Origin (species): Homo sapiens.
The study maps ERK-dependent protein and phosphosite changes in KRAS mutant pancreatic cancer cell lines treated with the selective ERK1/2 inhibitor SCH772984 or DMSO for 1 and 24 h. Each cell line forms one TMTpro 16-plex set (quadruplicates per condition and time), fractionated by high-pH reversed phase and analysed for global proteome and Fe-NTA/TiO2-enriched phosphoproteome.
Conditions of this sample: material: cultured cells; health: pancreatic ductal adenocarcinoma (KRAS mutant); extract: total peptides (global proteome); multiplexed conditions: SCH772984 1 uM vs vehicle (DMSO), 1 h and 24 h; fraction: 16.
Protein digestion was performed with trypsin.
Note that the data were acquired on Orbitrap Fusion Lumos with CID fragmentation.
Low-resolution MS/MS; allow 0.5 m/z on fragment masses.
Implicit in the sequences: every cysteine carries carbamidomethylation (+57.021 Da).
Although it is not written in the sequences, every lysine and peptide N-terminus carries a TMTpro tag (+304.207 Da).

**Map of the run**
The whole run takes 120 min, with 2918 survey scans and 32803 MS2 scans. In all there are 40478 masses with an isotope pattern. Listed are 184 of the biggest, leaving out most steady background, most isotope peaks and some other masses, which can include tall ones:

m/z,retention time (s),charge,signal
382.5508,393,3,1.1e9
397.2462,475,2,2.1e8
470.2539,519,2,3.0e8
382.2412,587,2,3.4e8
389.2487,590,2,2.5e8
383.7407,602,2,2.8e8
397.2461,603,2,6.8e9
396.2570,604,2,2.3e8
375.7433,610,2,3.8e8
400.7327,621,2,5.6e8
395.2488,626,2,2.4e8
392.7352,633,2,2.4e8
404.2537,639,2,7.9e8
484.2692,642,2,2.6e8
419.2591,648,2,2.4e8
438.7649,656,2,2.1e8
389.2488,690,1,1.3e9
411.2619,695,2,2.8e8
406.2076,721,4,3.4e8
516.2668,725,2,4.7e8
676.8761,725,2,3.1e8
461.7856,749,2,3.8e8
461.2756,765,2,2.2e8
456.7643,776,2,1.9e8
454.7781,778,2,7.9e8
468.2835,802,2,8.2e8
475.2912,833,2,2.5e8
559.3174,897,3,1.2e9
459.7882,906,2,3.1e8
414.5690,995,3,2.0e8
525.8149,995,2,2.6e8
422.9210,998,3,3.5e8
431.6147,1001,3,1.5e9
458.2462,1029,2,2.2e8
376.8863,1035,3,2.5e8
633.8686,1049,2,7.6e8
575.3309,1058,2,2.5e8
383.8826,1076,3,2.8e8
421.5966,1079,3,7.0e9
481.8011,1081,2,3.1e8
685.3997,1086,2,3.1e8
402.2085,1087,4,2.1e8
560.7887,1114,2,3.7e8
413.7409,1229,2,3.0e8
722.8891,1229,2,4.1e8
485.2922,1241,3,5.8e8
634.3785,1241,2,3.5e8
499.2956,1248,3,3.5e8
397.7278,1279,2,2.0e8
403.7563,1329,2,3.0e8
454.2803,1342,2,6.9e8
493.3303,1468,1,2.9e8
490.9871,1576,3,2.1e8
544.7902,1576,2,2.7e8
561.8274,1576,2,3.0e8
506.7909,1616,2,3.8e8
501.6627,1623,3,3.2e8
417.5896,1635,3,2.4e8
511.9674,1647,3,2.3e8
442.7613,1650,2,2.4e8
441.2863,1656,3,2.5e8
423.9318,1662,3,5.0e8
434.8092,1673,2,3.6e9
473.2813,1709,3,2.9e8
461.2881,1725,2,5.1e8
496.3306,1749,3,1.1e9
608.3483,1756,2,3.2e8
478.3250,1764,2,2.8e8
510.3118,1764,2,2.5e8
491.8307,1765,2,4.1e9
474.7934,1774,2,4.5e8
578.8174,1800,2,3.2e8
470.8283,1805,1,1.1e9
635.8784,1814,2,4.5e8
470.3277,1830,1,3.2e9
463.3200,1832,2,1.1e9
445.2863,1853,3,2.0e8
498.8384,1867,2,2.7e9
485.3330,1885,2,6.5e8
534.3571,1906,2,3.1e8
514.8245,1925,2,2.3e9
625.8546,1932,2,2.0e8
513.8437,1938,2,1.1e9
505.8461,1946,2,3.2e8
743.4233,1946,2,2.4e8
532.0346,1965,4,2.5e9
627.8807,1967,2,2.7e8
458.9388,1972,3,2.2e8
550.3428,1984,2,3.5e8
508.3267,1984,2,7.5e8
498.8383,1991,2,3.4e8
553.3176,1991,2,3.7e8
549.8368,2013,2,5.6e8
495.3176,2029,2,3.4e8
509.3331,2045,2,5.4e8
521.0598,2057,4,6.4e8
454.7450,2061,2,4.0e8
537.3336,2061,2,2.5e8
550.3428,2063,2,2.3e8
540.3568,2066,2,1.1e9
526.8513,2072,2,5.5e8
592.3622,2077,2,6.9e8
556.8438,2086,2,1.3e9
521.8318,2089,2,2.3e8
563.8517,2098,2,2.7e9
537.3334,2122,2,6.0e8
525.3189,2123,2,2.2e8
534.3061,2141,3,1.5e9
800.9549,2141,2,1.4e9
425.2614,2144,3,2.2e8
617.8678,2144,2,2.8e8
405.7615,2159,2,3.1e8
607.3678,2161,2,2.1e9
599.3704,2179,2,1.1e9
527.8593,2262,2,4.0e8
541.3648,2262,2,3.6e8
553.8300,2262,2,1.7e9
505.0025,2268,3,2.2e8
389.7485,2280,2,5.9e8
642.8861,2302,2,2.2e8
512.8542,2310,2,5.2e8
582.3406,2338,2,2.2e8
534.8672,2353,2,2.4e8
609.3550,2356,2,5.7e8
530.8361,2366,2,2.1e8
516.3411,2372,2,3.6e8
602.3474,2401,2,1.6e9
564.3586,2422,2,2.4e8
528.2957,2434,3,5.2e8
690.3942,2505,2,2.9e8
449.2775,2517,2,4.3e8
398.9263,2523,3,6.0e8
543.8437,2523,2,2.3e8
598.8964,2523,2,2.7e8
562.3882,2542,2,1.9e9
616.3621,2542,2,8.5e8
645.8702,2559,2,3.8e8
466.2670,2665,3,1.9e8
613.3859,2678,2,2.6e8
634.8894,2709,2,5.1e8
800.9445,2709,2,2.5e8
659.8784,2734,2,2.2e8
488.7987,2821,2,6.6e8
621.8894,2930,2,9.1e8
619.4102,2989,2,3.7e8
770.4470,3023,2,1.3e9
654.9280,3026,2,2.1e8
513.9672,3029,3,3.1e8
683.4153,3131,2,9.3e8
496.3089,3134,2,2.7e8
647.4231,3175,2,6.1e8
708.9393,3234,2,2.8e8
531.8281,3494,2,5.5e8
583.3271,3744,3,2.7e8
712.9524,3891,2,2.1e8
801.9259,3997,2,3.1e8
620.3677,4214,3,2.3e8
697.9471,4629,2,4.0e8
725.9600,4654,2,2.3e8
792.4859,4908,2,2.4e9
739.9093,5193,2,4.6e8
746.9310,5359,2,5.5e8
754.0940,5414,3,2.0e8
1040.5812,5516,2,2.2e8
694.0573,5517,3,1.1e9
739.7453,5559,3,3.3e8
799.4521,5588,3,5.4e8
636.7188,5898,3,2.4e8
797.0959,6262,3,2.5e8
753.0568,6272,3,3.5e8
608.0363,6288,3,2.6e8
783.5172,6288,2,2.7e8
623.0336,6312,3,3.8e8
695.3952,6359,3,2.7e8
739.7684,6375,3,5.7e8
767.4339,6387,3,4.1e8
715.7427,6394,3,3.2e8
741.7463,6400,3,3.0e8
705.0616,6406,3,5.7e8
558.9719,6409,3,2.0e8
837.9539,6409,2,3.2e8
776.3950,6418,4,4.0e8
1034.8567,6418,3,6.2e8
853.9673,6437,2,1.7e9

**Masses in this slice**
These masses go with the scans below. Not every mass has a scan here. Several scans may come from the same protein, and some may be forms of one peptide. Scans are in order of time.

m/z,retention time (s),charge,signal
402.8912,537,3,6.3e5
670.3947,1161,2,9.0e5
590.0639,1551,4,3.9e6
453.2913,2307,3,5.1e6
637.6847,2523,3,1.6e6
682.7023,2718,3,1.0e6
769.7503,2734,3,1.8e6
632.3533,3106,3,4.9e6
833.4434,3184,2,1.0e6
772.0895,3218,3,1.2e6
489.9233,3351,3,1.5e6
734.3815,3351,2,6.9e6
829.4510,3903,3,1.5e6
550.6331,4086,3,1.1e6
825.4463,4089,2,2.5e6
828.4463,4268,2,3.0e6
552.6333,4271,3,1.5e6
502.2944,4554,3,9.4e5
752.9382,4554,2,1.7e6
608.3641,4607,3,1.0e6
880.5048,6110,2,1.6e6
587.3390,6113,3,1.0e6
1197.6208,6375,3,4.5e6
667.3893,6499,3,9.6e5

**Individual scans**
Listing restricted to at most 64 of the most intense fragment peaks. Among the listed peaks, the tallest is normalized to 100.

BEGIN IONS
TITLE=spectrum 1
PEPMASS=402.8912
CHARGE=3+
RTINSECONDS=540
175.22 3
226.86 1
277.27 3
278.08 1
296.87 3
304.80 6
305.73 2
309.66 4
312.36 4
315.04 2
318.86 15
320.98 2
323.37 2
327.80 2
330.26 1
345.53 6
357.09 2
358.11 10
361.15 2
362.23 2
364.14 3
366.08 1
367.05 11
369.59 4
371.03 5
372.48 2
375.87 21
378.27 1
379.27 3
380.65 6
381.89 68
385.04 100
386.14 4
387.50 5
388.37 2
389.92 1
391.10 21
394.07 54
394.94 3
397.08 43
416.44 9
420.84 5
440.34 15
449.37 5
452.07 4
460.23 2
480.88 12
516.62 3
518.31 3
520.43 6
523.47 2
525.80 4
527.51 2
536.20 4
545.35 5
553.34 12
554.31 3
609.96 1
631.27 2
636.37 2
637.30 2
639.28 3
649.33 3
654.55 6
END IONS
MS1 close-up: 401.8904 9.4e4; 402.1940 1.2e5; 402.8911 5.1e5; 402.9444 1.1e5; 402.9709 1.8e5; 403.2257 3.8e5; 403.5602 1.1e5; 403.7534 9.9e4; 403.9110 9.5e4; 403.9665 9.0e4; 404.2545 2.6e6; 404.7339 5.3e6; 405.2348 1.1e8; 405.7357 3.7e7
Best hit: M[+15.9949]TTLQHR
Certainty: near certain
Also possible: none close
From: Actin-related protein 8 (ACTR8, Q9H981)
Labelled peaks: 175.22: y1 +R; 312.36: y2 +H; 440.34: y3 +Q; 553.34: y4 or b2; 397.08: p-18^3+

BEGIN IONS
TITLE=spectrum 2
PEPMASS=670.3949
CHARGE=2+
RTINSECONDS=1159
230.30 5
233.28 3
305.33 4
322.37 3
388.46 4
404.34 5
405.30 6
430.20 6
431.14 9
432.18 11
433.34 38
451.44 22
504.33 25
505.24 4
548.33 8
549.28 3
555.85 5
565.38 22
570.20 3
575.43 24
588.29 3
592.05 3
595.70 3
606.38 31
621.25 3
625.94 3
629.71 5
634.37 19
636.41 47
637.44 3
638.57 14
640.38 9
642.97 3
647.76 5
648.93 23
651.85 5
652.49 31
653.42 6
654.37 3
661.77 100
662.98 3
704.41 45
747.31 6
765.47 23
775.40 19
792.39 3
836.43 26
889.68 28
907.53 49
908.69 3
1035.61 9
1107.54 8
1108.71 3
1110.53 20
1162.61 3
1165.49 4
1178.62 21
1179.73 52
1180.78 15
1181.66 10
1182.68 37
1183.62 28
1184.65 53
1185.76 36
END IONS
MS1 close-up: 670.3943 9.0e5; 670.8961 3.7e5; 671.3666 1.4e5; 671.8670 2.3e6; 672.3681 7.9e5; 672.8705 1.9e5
Best hit: QAAEANK
Certainty: near certain
Also possible: none close
From: Ankyrin repeat and KH domain-containing protein 1 (ANKHD1, Q8IWZ3) (or a close relative)
Labelled peaks: 451.44: y1 +K; 565.38: y2 +N; 636.41: y3 +A; 765.47: y4 +E; 836.43: y5 +A; 907.53: y6 +A; 504.33: b2 +QA; 575.43: b3 +A; 704.41: b4 +E; 775.40: b5 +A; 548.33: y2-17; 405.30: a1; 433.34: b1 or y1-18; 661.77: p-18^2+; 505.24: b2 isotope; 549.28: y2-17 isotope; 637.44: y3 isotope; 908.69: y6 isotope

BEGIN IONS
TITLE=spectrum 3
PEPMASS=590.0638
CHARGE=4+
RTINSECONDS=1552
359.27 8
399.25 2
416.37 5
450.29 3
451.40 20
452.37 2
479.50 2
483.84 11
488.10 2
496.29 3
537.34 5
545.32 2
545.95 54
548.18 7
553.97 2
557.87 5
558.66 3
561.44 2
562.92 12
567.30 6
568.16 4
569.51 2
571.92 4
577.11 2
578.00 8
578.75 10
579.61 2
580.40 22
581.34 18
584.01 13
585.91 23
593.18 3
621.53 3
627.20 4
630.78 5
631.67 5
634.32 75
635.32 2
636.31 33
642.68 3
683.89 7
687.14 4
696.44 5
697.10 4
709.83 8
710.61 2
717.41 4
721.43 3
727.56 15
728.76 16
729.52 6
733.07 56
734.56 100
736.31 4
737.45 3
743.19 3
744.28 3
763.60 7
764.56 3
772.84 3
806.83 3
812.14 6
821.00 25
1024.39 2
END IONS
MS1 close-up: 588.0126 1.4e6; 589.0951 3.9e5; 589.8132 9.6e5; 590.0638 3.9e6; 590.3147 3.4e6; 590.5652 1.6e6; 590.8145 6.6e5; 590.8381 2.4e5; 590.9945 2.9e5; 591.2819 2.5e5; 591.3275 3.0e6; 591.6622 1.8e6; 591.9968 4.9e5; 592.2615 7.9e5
Best hit: NKDEGDVCNHEK
Certainty: near certain
Also possible: none close
From: Calcium uptake protein 1, mitochondrial (MICU1, Q9BPX6)
Labelled peaks: 451.40: y1 +K; 580.40: y2 +E; 717.41: y3 +H; 545.95: y6^2+ +VCN; 696.44: y9^2+ +EGD; 483.84: b3^2+ +NKD; 634.32: b6^2+ +EGD; 683.89: b7^2+ +V; 821.00: b9^2+ +CN; 636.31: b11^3+ +HE; 585.91: p-18^4+; 452.37: y1 isotope

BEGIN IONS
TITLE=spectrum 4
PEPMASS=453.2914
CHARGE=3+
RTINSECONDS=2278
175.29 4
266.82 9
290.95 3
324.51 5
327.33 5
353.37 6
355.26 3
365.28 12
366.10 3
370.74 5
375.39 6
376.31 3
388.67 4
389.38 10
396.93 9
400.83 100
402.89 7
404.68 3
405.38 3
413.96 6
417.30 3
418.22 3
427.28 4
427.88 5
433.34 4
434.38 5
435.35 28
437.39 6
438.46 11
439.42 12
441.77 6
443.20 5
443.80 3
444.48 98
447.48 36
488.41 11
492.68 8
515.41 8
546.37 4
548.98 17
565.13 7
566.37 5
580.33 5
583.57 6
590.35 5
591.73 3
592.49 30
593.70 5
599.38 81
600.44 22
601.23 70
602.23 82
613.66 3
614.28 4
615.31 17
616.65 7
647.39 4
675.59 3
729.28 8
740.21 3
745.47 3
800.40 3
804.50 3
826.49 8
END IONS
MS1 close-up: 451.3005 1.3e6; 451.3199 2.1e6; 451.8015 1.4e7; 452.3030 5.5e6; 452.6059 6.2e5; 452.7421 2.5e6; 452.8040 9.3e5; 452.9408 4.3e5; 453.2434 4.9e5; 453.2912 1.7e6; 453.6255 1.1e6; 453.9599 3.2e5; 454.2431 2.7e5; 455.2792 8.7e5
Best hit: ARPQLILSR
Certainty: near certain
Also possible: none close
From: Polynucleotide 5'-hydroxyl-kinase NOL9 (NOL9, Q5SY16)
Labelled peaks: 488.41: y4; 365.28: y6^2+ +QL; 826.49: y7 +P; 266.82: b2^2+ +AR; 548.98: b7^2+; 592.49: b8^2+ +S; 601.23: y5 or a3; 447.48: p-18^3+

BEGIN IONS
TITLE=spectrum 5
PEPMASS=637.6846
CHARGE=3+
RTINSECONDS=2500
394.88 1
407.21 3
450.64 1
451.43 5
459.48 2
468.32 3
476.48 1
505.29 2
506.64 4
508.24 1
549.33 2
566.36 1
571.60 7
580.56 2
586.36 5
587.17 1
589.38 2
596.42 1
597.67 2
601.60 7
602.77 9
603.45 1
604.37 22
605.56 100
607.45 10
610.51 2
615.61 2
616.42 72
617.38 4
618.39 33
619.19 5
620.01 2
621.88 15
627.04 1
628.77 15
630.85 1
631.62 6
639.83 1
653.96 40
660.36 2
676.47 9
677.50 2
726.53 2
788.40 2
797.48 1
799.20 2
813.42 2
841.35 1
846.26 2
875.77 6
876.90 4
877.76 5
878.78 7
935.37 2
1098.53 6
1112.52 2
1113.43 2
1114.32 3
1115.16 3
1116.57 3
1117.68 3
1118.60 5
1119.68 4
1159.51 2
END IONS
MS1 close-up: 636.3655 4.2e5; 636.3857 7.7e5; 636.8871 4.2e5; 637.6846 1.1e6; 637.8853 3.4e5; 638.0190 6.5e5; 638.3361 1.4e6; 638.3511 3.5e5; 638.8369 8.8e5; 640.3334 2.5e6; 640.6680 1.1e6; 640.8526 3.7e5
Best hit: GNIAQM[+15.9949]YHAPGK
Certainty: near certain
Also possible: none close
From: Periodic tryptophan protein 2 homolog (PWP2, Q15269)
Labelled peaks: 451.43: y1 +K; 605.56: y3 +PG; 676.47: y4 +A; 813.42: y5 +H; 589.38: b3 +GNI; 935.37: b6 +AQM[+15.9949]; 468.32: b6^2+; 1098.53: b7 +Y; 618.39: b8^2+ +H; 653.96: b9^2+ +A; 677.50: y4 isotope

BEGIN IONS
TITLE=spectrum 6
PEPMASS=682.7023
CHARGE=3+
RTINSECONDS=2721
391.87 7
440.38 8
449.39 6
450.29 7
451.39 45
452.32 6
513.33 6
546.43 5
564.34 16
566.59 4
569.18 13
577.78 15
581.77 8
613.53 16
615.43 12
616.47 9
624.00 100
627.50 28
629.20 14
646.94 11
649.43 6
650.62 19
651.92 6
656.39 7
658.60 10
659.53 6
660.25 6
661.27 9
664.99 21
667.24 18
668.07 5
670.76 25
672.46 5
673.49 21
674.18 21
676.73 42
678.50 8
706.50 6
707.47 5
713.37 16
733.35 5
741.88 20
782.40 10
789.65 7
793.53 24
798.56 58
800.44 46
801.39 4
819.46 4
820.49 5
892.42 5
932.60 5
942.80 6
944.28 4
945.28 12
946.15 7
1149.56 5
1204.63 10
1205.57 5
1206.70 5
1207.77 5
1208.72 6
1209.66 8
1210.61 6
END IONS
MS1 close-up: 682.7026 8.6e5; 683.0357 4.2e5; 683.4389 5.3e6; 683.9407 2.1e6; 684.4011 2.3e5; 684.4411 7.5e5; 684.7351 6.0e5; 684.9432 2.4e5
Best hit: AHAESPPCVDNLK
Certainty: near certain
Also possible: none close
From: Calcium uptake protein 1, mitochondrial (MICU1, Q9BPX6)
Labelled peaks: 451.39: y1 +K; 564.34: y2 +L; 678.50: y3 +N; 793.53: y4 +D; 1149.56: y7 +PCV; 624.00: y8^2+ +P; 667.24: y9^2+ +S; 513.33: b2 +AH; 713.37: b4 +AE; 800.44: b5 +S; 449.39: b6^2+ +P; 577.78: b8^2+ +PC; 627.50: b9^2+ +V; 741.88: b11^2+ +DN; 798.56: b12^2+ +L; 546.43: y2-18; 658.60: y9-18^2+; 782.40: b5-18; 440.38: b6-18^2+; 676.73: p-18^3+; 452.32: y1 isotope; 801.39: b5 isotope

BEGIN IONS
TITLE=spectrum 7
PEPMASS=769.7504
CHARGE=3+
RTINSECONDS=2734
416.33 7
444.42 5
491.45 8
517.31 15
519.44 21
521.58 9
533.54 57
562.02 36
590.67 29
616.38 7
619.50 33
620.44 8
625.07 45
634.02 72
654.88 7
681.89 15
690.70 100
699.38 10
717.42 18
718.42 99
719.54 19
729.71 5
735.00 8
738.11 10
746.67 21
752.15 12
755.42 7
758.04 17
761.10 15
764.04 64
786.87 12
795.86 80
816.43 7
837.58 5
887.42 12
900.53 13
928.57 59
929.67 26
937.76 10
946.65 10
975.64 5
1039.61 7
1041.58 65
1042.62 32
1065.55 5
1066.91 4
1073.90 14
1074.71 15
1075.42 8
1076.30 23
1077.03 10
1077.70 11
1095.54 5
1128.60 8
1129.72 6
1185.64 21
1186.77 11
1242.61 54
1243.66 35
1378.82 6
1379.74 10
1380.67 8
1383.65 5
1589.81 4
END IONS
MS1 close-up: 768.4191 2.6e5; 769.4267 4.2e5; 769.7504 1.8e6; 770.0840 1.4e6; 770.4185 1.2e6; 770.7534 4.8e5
Best hit: GEQVPLHGGSPQVTVTGPSR
Certainty: near certain
Also possible: none close
From: MLX-interacting protein (MLXIP, Q9HAP2)
Labelled peaks: 416.33: y4; 517.31: y5 +T; 616.38: y6 +V; 717.42: y7 +T; 816.43: y8 +V; 1041.58: y10 +PQ; 521.58: y10^2+; 1128.60: y11 +S; 1185.64: y12 +G; 1242.61: y13 +G; 1379.74: y14 +H; 690.70: y14^2+; 1589.81: y16 +PL; 491.45: b2 +GE; 619.50: b3 +Q; 718.42: b4 +V; 928.57: b6 +PL; 1065.55: b7 +H; 533.54: b7^2+; 562.02: b8^2+ +G; 590.67: b9^2+ +G; 634.02: b10^2+ +S; 946.65: b16^2+; 699.38: y7-18; 625.07: b10-18^2+; 837.58: b14-18^2+; 937.76: b16-18^2+; 746.67: b12^2+ or y15^2+; 795.86: b13^2+ or y16^2+; 764.04: p-18^3+; 620.44: b3 isotope; 719.54: b4 isotope; 929.67: b6 isotope; 1042.62: y10 isotope; 1129.72: y11 isotope; 1186.77: y12 isotope; 1243.66: y13 isotope; 1380.67: y14 isotope

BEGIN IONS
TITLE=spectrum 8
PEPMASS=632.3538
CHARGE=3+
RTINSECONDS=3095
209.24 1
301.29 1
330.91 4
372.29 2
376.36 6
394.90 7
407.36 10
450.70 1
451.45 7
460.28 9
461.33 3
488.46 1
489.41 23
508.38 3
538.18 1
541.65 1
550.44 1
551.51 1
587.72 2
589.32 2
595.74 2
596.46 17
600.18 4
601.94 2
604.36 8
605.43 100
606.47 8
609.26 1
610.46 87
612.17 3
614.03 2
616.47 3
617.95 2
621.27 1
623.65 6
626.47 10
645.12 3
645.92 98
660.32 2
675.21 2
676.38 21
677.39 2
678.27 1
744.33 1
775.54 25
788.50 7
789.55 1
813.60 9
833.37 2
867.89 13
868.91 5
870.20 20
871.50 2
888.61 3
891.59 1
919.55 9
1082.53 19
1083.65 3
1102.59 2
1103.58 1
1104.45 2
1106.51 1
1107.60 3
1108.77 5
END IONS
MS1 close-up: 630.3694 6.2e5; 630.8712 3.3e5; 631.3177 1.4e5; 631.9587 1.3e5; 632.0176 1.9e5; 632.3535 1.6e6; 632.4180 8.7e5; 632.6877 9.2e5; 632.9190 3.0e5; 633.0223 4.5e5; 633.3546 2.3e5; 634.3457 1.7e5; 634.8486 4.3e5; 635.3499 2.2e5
Compared with scan 5, this peptide measures about 15.99 Da lighter. Recurring here: scan 5's b3, y3, y4 and y5. Shifted by that mass, divided by the ion's charge: that scan's b6 to 919.55, b6^2+ to 460.28, b7 to 1082.53, b8^2+ to 610.46, b9^2+ to 645.92.
Best hit: GNIAQMYHAPGK
Certainty: near certain
Also possible: none close
From: Periodic tryptophan protein 2 homolog (PWP2, Q15269)
Labelled peaks: 508.38: y2 +GK; 605.43: y3 +P; 676.38: y4 +A; 813.60: y5 +H; 407.36: y5^2+; 1107.60: y7 +MY; 589.32: b3 +GNI; 788.50: b5 +AQ; 919.55: b6 +M; 460.28: b6^2+; 1082.53: b7 +Y; 610.46: b8^2+ +H; 645.92: b9^2+ +A; 626.47: p-18^3+; 606.47: y3 isotope; 677.39: y4 isotope; 789.55: b5 isotope; 1083.65: b7 isotope

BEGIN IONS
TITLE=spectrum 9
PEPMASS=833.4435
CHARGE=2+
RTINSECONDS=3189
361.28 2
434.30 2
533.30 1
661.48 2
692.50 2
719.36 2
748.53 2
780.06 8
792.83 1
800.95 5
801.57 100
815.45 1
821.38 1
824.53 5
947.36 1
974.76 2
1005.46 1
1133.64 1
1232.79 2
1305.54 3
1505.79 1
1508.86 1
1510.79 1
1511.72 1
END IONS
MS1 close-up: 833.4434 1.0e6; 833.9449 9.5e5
Best hit: EVQSPEGM[+15.9949]ISLR
Certainty: very likely
Also possible: none close
From: Nucleolar protein 6 (NOL6, Q9H6R4)
Labelled peaks: 1232.79: y11; 434.30: b1 +E; 661.48: b3 +VQ; 748.53: b4 +S; 974.76: b6 +PE; 824.53: p-18^2+

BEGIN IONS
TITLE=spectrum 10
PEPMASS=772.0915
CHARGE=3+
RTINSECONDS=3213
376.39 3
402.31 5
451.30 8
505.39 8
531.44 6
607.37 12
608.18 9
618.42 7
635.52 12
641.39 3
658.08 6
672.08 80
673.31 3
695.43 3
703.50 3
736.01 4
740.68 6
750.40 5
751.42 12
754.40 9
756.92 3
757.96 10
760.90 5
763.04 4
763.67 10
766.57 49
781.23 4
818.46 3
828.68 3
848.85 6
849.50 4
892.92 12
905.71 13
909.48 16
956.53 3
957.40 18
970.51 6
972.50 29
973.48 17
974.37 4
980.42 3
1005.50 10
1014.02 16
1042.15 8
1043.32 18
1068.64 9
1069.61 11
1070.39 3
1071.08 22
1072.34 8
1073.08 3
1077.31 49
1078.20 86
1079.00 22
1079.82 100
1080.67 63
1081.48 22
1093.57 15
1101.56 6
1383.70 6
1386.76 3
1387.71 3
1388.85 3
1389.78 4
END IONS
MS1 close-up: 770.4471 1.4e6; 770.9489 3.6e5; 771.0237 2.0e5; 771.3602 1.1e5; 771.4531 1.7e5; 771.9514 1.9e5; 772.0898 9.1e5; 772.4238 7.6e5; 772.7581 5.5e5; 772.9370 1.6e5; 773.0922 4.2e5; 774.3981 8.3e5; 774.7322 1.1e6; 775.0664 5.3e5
Best hit: AELYKEPTNEELNR
Certainty: near certain
Also possible: none close
From: Nucleolar protein 6 (NOL6, Q9H6R4)
Labelled peaks: 402.31: y3 +LNR; 531.44: y4 +E; 972.50: y8; 1101.56: y9 +E; 848.85: y11^2+ +YK; 905.71: y12^2+ +L; 376.39: b1 +A; 505.39: b2 +E; 618.42: b3 +L; 607.37: b5^2+ +YK; 672.08: b6^2+ +E; 892.92: b10^2+; 957.40: b11^2+ +E; 1014.02: b12^2+ +L; 973.48: y8 isotope

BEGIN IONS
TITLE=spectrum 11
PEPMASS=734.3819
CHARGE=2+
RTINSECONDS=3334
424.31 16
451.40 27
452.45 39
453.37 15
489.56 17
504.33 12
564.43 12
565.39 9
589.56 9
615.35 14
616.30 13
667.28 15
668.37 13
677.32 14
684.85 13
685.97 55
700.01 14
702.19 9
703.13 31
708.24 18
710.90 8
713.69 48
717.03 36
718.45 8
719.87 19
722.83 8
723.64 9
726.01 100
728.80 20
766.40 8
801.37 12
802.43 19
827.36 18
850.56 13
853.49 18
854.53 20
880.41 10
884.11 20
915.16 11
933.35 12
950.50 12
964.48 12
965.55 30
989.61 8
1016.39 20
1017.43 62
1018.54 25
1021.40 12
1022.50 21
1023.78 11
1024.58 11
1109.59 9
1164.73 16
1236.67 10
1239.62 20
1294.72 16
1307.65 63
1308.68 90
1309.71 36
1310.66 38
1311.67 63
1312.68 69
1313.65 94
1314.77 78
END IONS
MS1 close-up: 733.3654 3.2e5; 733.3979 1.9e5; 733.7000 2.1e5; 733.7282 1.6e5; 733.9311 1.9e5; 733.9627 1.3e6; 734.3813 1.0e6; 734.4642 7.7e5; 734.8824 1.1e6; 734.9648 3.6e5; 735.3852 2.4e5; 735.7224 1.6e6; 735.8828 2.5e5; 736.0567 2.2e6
Best hit: FYSVYGSGQR
Certainty: very likely
Also possible: none close
From: Small ribosomal subunit protein mS23 (MRPS23, Q9Y3D9)
Labelled peaks: 504.33: y5; 667.28: y6 +Y; 766.40: y7 +V; 853.49: y8 +S; 1016.39: y9 +Y; 452.45: b1 +F; 615.35: b2 +Y; 702.19: b3 +S; 801.37: b4 +V; 964.48: b5 +Y; 1021.40: b6 +G; 424.31: a1; 453.37: b1 isotope

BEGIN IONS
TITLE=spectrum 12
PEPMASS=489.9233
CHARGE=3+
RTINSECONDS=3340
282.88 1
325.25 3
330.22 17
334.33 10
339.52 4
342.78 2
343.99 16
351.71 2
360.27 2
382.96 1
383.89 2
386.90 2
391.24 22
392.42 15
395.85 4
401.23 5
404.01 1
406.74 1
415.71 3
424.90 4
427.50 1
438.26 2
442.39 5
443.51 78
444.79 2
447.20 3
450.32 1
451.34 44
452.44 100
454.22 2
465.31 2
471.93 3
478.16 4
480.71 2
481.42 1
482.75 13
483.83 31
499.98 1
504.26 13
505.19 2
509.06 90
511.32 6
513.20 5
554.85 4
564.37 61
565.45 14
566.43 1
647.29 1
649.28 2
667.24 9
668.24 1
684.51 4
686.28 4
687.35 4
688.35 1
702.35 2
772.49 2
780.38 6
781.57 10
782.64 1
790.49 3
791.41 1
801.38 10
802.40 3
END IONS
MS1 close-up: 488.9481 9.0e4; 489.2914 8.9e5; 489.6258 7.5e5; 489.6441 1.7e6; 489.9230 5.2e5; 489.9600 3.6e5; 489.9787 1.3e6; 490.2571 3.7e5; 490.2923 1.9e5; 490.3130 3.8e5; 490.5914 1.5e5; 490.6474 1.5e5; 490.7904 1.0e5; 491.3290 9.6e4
The same neutral mass as scan 11, at another charge and at about the same time. Shared peaks include scan 11's b1, b3, b4, y5 and y6.
Best hit: FYSVYGSGQR
Certainty: near certain
Also possible: none close
From: Small ribosomal subunit protein mS23 (MRPS23, Q9Y3D9)
Labelled peaks: 360.27: y3 +GQR; 447.20: y4 +S; 504.26: y5 +G; 667.24: y6 +Y; 334.33: y6^2+; 509.06: y9^2+ +YSV; 452.44: b1 +F; 702.35: b3 +YS; 801.38: b4 +V; 482.75: b5^2+ +Y; 511.32: b6^2+ +G; 554.85: b7^2+ +S; 483.83: p-18^3+; 505.19: y5 isotope; 668.24: y6 isotope; 802.40: b4 isotope

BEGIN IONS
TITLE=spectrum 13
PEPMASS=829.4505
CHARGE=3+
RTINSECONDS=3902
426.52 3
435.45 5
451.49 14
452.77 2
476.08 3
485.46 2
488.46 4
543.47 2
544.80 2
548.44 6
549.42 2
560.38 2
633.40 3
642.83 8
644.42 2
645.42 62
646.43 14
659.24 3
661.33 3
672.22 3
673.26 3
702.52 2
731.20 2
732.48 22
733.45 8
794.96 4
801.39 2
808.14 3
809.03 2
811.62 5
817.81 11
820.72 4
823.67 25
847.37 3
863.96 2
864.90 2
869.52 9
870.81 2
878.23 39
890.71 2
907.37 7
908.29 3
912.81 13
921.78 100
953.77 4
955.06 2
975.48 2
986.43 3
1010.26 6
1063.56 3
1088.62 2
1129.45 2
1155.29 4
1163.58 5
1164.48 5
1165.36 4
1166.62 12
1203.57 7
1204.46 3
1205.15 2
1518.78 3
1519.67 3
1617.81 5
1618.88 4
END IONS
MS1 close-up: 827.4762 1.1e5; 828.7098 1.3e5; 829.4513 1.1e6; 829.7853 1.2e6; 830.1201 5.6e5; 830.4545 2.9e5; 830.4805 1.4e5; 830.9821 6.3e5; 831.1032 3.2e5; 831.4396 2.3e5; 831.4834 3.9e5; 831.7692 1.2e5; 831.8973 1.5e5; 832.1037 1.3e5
Best hit: GPTTGEGALDLSDVHSPPK
Certainty: near certain
Also possible: none close
From: Centrosomal protein 43 (CEP43, O95684)
Labelled peaks: 451.49: y1 +K; 548.44: y2 +P; 645.42: y3 +P; 732.48: y4 +S; 869.52: y5 +H; 435.45: y5^2+; 820.72: y13^2+; 560.38: b3 +GPT; 661.33: b4 +T; 847.37: b6 +GE; 975.48: b8 +GA; 1088.62: b9 +L; 544.80: b9^2+; 1203.57: b10 +D; 1518.78: b13 +LSD; 1617.81: b14 +V; 878.23: b15^2+ +H; 921.78: b16^2+ +S; 823.67: p-18^3+; 549.42: y2 isotope; 646.43: y3 isotope; 733.45: y4 isotope; 1204.46: b10 isotope; 1519.67: b13 isotope; 1618.88: b14 isotope

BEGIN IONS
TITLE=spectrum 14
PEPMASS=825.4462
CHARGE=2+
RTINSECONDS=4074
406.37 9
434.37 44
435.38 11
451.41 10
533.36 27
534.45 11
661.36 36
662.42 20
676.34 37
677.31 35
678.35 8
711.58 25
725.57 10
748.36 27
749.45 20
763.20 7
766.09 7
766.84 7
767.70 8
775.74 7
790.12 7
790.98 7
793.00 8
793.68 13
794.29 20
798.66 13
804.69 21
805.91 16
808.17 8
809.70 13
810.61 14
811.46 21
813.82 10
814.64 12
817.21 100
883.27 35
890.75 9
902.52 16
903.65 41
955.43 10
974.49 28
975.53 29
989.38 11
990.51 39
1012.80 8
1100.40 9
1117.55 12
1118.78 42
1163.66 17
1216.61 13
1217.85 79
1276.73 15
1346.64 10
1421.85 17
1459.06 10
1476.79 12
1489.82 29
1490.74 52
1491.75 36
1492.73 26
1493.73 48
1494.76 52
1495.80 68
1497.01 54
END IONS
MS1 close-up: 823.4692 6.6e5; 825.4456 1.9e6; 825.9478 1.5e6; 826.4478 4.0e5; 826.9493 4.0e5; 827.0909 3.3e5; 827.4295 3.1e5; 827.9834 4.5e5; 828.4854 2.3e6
Relative to scan 9, this peptide measures about 15.99 Da lighter. Shared peaks include that scan's b1, b3, b4 and b6. Shifted by that mass: that scan's y11 to 1216.61.
Best hit: EVQSPEGMISLR
Certainty: near certain
Also possible: none close
From: Nucleolar protein 6 (NOL6, Q9H6R4)
Labelled peaks: 676.34: y6; 902.52: y8 +PE; 989.38: y9 +S; 1117.55: y10 +Q; 1216.61: y11 +V; 434.37: b1 +E; 533.36: b2 +V; 661.36: b3 +Q; 748.36: b4 +S; 974.49: b6 +PE; 406.37: a1; 435.38: b1 isotope; 534.45: b2 isotope; 662.42: b3 isotope

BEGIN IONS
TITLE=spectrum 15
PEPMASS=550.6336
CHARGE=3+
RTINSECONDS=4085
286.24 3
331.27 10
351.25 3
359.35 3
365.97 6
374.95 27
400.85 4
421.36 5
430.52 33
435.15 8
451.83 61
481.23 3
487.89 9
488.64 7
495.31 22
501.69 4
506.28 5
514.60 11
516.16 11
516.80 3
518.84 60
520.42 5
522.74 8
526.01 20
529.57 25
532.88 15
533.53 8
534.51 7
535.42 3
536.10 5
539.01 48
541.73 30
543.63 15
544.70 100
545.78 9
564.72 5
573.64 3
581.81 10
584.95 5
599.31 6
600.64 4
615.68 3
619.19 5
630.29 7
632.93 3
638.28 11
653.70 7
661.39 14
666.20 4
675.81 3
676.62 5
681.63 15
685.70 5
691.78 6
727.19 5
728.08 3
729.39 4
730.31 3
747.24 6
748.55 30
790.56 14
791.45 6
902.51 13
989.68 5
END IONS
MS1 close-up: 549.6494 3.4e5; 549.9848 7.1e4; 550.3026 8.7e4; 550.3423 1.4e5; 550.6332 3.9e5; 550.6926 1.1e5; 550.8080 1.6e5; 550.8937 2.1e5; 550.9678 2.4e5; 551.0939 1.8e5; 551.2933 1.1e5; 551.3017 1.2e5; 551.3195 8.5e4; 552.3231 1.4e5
Best hit: EVQSPEGMISLR
Certainty: near certain
Also possible: none close
From: Nucleolar protein 6 (NOL6, Q9H6R4)
Labelled peaks: 374.95: y3 +SLR; 619.19: y5 +MI; 902.51: y8 +PEG; 451.83: y8^2+; 495.31: y9^2+ +S; 661.39: b3 +EVQ; 331.27: b3^2+; 487.89: b6^2+ +SPE; 516.16: b7^2+ +G; 581.81: b8^2+ +M; 638.28: b9^2+ +I; 681.63: b10^2+ +S; 544.70: p-18^3+

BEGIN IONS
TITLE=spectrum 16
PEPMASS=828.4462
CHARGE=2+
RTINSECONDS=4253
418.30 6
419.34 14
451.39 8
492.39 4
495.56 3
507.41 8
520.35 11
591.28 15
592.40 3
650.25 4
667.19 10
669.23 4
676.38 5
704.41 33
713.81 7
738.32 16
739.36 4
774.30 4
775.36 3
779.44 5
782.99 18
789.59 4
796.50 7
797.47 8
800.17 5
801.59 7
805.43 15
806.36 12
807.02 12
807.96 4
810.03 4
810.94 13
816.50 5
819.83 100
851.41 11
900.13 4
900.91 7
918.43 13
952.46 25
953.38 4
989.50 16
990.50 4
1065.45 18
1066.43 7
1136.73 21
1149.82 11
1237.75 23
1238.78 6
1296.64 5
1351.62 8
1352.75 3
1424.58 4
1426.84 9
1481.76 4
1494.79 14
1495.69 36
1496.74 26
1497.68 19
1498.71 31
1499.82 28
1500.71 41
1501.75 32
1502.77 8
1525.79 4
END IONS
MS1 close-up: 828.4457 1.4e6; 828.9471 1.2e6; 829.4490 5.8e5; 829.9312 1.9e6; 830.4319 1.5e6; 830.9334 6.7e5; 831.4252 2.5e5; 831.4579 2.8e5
Best hit: NTALTLACFQGR
Certainty: near certain
Also possible: none close
From: Ankyrin repeat and KH domain-containing protein 1 (ANKHD1, Q8IWZ3) (or a close relative)
Labelled peaks: 507.41: y4; 667.19: y5 +C; 738.32: y6 +A; 851.41: y7 +L; 952.46: y8 +T; 1065.45: y9 +L; 1136.73: y10 +A; 1237.75: y11 +T; 419.34: b1 +N; 520.35: b2 +T; 591.28: b3 +A; 704.41: b4 +L; 805.43: b5 +T; 918.43: b6 +L; 989.50: b7 +A; 1149.82: b8 +C; 1296.64: b9 +F; 1424.58: b10 +Q; 1481.76: b11 +G; 650.25: y5-17; 492.39: a2; 676.38: a4; 819.83: p-18^2+; 592.40: b3 isotope; 739.36: y6 isotope; 953.38: y8 isotope; 990.50: b7 isotope; 1066.43: y9 isotope; 1238.78: y11 isotope

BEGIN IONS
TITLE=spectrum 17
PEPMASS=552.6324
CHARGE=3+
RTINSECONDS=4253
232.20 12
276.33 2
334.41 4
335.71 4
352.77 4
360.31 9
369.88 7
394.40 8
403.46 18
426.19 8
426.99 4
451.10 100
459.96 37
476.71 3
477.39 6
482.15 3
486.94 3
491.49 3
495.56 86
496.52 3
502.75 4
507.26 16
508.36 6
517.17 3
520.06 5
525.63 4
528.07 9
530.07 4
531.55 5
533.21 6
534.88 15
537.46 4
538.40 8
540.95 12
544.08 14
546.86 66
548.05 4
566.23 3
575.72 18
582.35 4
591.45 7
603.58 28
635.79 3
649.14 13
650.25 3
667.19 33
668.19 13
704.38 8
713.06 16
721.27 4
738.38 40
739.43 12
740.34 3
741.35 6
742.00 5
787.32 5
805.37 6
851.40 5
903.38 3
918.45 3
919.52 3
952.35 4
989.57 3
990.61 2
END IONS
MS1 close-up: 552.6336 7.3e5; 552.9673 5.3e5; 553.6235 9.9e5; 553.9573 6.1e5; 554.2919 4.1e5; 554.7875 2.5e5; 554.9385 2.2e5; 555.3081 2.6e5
Same neutral mass as scan 16, at another charge and at about the same time. Recurring here: scan 16's b3, b5, b7, y4, y5, y6 and y7.
Best hit: NTALTLACFQGR
Certainty: near certain
Also possible: none close
From: Ankyrin repeat and KH domain-containing protein 1 (ANKHD1, Q8IWZ3) (or a close relative)
Labelled peaks: 232.20: y2 +GR; 360.31: y3 +Q; 507.26: y4 +F; 667.19: y5 +C; 738.38: y6 +A; 369.88: y6^2+; 851.40: y7 +L; 426.19: y7^2+; 591.45: b3 +NTA; 805.37: b5 +LT; 403.46: b5^2+; 459.96: b6^2+ +L; 989.57: b7 +A; 495.56: b7^2+; 575.72: b8^2+ +C; 649.14: b9^2+ +F; 713.06: b10^2+ +Q; 451.10: b6-18^2+; 546.86: p-18^3+; 508.36: y4 isotope; 668.19: y5 isotope; 739.43: y6 isotope; 990.61: b7 isotope

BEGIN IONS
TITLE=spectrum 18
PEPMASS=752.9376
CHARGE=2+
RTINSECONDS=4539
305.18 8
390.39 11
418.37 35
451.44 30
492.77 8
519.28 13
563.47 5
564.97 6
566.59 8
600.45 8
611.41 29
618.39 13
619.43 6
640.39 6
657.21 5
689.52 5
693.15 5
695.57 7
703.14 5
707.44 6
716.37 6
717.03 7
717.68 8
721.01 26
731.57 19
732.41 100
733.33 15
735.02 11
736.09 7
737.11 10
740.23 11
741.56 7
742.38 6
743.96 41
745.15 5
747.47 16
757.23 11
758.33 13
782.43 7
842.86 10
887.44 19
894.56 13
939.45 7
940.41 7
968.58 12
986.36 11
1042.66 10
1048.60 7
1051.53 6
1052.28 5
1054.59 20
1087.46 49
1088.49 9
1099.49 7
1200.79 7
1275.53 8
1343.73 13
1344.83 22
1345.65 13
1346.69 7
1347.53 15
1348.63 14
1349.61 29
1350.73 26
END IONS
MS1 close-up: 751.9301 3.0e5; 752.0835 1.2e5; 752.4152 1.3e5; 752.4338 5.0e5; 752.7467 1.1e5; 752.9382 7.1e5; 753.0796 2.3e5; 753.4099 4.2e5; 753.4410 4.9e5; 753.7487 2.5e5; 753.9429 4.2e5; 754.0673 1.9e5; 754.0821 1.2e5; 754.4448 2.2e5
Best hit: ITVEFCK
Certainty: near certain
Also possible: none close
From: Probable RNA-binding protein 19 (RBM19, Q9Y4C8)
Labelled peaks: 451.44: y1 +K; 611.41: y2 +C; 758.33: y3 +F; 887.44: y4 +E; 986.36: y5 +V; 1087.46: y6 +T; 418.37: b1 +I; 519.28: b2 +T; 618.39: b3 +V; 747.47: b4 +E; 894.56: b5 +F; 1054.59: b6 +C; 968.58: y5-18; 600.45: b3-18; 390.39: a1; 743.96: p-18^2+; 619.43: b3 isotope; 1088.49: y6 isotope

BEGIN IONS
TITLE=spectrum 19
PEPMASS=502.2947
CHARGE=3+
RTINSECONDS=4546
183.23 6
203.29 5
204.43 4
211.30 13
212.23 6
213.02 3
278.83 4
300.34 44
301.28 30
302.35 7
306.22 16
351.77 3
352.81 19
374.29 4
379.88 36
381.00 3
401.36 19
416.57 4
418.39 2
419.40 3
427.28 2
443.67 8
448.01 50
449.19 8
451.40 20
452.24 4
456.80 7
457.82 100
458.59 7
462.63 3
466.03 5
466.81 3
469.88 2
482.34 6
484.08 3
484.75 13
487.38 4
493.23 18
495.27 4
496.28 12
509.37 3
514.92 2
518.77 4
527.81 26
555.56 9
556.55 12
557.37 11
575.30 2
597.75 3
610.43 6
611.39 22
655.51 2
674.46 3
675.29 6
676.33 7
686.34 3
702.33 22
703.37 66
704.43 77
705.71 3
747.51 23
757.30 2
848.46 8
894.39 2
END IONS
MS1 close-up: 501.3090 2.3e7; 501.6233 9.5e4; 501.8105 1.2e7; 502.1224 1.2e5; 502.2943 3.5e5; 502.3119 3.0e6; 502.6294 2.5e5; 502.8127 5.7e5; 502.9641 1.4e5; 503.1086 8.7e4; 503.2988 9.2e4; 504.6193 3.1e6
The same neutral mass as scan 18, in a different charge state and at about the same time. The peaks in common include scan 18's b1, b4, y1 and y2.
Best hit: ITVEFCK
Certainty: very likely
Also possible: none close
From: Probable RNA-binding protein 19 (RBM19, Q9Y4C8)
Labelled peaks: 451.40: y1 +K; 611.39: y2 +C; 306.22: y2^2+; 379.88: y3^2+ +F; 418.39: b1 +I; 747.51: b4 +TVE; 374.29: b4^2+; 448.01: b5^2+ +F; 527.81: b6^2+ +C; 452.24: y1 isotope

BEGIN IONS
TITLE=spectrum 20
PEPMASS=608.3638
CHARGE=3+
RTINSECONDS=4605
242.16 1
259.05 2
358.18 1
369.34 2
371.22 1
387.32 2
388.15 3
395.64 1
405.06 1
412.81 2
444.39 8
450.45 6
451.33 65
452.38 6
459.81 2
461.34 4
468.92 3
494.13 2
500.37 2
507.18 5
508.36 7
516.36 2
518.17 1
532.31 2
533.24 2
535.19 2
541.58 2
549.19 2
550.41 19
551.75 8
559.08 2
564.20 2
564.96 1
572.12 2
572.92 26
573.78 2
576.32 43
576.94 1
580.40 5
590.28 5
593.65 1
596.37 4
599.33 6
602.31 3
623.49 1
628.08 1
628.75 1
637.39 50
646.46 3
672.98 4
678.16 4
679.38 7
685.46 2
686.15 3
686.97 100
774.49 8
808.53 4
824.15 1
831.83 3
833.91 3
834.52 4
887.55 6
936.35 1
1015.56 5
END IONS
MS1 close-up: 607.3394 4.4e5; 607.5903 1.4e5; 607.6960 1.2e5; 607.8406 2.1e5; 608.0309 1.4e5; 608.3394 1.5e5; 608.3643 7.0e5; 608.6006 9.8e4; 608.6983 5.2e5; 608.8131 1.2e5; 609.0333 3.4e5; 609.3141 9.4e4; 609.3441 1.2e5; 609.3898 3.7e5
Best hit: EVLQLQEEVK
Certainty: near certain
Also possible: none close
From: Small ribosomal subunit protein mS26 (MRPS26, Q9BYN8)
Labelled peaks: 451.33: y1 +K; 550.41: y2 +V; 679.38: y3 +E; 808.53: y4 +E; 468.92: y5^2+ +Q; 646.46: b3 +EVL; 774.49: b4 +Q; 887.55: b5 +L; 444.39: b5^2+; 1015.56: b6 +Q; 508.36: b6^2+; 572.92: b7^2+ +E; 637.39: b8^2+ +E; 686.97: b9^2+ +V; 452.38: y1 isotope

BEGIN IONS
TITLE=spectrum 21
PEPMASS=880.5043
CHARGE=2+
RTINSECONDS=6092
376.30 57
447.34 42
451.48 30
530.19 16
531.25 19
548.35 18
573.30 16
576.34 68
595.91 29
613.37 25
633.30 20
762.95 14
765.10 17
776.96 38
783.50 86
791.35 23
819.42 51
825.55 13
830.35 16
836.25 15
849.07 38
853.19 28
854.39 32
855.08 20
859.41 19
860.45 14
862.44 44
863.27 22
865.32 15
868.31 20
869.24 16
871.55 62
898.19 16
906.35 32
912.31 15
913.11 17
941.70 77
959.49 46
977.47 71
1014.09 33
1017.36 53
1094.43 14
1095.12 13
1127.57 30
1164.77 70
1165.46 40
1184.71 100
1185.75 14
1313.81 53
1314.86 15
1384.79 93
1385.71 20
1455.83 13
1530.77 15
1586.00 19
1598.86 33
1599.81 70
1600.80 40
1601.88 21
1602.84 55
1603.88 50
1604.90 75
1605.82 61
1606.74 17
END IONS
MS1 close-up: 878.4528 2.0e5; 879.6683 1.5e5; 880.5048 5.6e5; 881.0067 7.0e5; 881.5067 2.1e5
Best hit: AAEGWSAPILTLAR
Certainty: near certain
Also possible: none close
From: RUN and FYVE domain-containing protein 1 (RUFY1, Q96T51)
Labelled peaks: 573.30: y5; 783.50: y7 +PI; 854.39: y8 +A; 941.70: y9 +S; 1127.57: y10 +W; 1184.71: y11 +G; 1313.81: y12 +E; 1384.79: y13 +A; 376.30: b1 +A; 447.34: b2 +A; 576.34: b3 +E; 633.30: b4 +G; 819.42: b5 +W; 906.35: b6 +S; 977.47: b7 +A; 1586.00: b13; 959.49: b7-18; 548.35: a3; 871.55: p-18^2+; 1185.75: y11 isotope; 1314.86: y12 isotope; 1385.71: y13 isotope

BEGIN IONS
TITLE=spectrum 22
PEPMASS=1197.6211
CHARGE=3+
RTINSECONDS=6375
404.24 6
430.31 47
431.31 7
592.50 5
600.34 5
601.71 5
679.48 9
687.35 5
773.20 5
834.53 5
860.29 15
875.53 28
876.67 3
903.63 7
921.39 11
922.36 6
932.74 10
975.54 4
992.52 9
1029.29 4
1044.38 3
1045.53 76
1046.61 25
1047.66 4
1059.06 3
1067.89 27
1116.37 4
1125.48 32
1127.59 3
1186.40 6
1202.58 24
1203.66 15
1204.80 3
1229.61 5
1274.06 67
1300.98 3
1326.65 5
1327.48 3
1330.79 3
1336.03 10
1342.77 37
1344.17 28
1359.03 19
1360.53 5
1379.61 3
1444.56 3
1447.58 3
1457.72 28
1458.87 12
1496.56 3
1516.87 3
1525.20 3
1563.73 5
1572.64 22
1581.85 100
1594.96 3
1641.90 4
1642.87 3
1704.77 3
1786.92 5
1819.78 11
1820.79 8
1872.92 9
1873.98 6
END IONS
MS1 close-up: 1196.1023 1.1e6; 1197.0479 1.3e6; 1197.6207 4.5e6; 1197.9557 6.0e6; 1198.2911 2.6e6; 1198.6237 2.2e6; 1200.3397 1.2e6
Best hit: VSTSPVGLPSIDPSGSSPSSSSAPLASFSGIPGTR
Certainty: near certain
Also possible: none close
From: Ankyrin repeat and KH domain-containing protein 1 (ANKHD1, Q8IWZ3)
Labelled peaks: 430.31: y4; 600.34: y6 +GI; 687.35: y7 +S; 834.53: y8 +F; 921.39: y9 +S; 992.52: y10 +A; 1202.58: y12 +PL; 1360.53: y14 +SA; 860.29: y18^2+; 1067.89: y23^2+; 1125.48: y24^2+ +D; 1274.06: y27^2+ +PSI; 1359.03: y29^2+ +GL; 404.24: b1 +V; 592.50: b3 +ST; 679.48: b4 +S; 875.53: b6 +PV; 932.74: b7 +G; 1045.53: b8 +L; 1229.61: b10 +PS; 1342.77: b11 +I; 1457.72: b12 +D; 1641.90: b14 +PS; 1872.92: b17 +GSS; 1029.29: b19^2+ +PS; 1336.03: b26^2+; 1496.56: b29^2+ +SFS; 1516.87: y16-18; 1326.65: b26-18^2+; 1572.64: b31-18^2+; 431.31: y4 isotope; 876.67: b6 isotope; 922.36: y9 isotope; 1046.61: b8 isotope; 1203.66: y12 isotope; 1458.87: b12 isotope; 1642.87: b14 isotope; 1873.98: b17 isotope

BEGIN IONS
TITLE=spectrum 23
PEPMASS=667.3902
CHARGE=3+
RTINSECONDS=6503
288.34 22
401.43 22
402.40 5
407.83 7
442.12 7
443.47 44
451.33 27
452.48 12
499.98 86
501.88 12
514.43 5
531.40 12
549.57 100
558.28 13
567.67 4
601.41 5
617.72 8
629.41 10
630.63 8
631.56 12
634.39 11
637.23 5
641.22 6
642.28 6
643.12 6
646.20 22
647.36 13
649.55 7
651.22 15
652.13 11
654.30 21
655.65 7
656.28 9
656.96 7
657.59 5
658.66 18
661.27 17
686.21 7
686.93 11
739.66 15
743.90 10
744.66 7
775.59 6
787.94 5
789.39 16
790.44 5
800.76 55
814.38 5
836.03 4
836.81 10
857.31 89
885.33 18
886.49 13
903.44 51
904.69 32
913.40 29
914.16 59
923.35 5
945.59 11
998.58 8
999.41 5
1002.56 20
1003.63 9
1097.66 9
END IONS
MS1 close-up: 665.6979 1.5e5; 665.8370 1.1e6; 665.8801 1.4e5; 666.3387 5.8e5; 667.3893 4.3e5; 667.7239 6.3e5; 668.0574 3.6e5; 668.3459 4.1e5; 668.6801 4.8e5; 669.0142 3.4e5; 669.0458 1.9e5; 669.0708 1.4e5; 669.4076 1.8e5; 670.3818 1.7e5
Best hit: LLPADALVNCDLLLR
Certainty: near certain
Also possible: none close
From: TBC1 domain family member 4 (TBC1D4, O60343)
Labelled peaks: 288.34: y2 +LR; 401.43: y3 +L; 514.43: y4 +L; 629.41: y5 +D; 789.39: y6 +C; 903.44: y7 +N; 1002.56: y8 +V; 501.88: y8^2+; 558.28: y9^2+ +L; 651.22: y11^2+ +DA; 531.40: b2 +LL; 814.38: b5 +PAD; 998.58: b7 +AL; 499.98: b7^2+; 1097.66: b8 +V; 549.57: b8^2+; 743.90: b11^2+ +NCD; 800.76: b12^2+ +L; 857.31: b13^2+ +L; 913.40: b14^2+ +L; 904.69: b14-18^2+; 443.47: b6^2+ or y7-18^2+; 402.40: y3 isotope; 790.44: y6 isotope; 999.41: b7 isotope; 1003.63: y8 isotope

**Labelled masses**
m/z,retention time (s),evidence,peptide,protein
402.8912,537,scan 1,M[+15.9949]TTLQHR,ACTR8
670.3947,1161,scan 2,QAAEANK,ANKHD1 (or a close relative)
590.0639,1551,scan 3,NKDEGDVCNHEK,MICU1
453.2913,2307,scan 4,ARPQLILSR,NOL9
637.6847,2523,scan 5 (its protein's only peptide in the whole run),GNIAQM[+15.9949]YHAPGK,PWP2 (rests on one peptide)
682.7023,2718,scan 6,AHAESPPCVDNLK,MICU1
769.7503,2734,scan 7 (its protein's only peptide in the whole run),GEQVPLHGGSPQVTVTGPSR,MLXIP (rests on one peptide)
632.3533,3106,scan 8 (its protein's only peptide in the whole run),GNIAQMYHAPGK,PWP2 (rests on one peptide)
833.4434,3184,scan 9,EVQSPEGM[+15.9949]ISLR,NOL6
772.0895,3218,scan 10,AELYKEPTNEELNR,NOL6
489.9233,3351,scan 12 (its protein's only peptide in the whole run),FYSVYGSGQR,MRPS23 (rests on one peptide)
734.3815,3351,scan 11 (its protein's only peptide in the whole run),FYSVYGSGQR,MRPS23 (rests on one peptide)
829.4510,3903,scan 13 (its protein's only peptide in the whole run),GPTTGEGALDLSDVHSPPK,CEP43 (rests on one peptide)
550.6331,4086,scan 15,EVQSPEGMISLR,NOL6
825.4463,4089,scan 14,EVQSPEGMISLR,NOL6
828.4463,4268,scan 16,NTALTLACFQGR,ANKHD1 (or a close relative)
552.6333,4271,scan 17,NTALTLACFQGR,ANKHD1 (or a close relative)
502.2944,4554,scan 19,ITVEFCK,RBM19
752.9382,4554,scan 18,ITVEFCK,RBM19
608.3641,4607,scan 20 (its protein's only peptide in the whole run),EVLQLQEEVK,MRPS26 (rests on one peptide)
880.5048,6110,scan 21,AAEGWSAPILTLAR,RUFY1
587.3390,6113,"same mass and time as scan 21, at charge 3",AAEGWSAPILTLAR,RUFY1
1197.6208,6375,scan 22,VSTSPVGLPSIDPSGSSPSSSSAPLASFSGIPGTR,ANKHD1
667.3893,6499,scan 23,LLPADALVNCDLLLR,TBC1D4

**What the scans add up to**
- Scans 2, 16, 17 and 22: 3 peptides of Ankyrin repeat and KH domain-containing protein 1 (ANKHD1, Q8IWZ3). These scans cover residues 1225-1236, 1420-1426 and 2278-2312 of its 2542 residues. 2 of the peptides could also come from a close relative.
- Scans 3 and 6: 2 peptides of Calcium uptake protein 1, mitochondrial (MICU1, Q9BPX6). These scans cover residues 55-67 and 76-87 of its 476 residues.
- Scans 9, 10, 14 and 15: 2 peptides of Nucleolar protein 6 (NOL6, Q9H6R4). These scans cover residues 58-71 and 808-819 of its 1146 residues.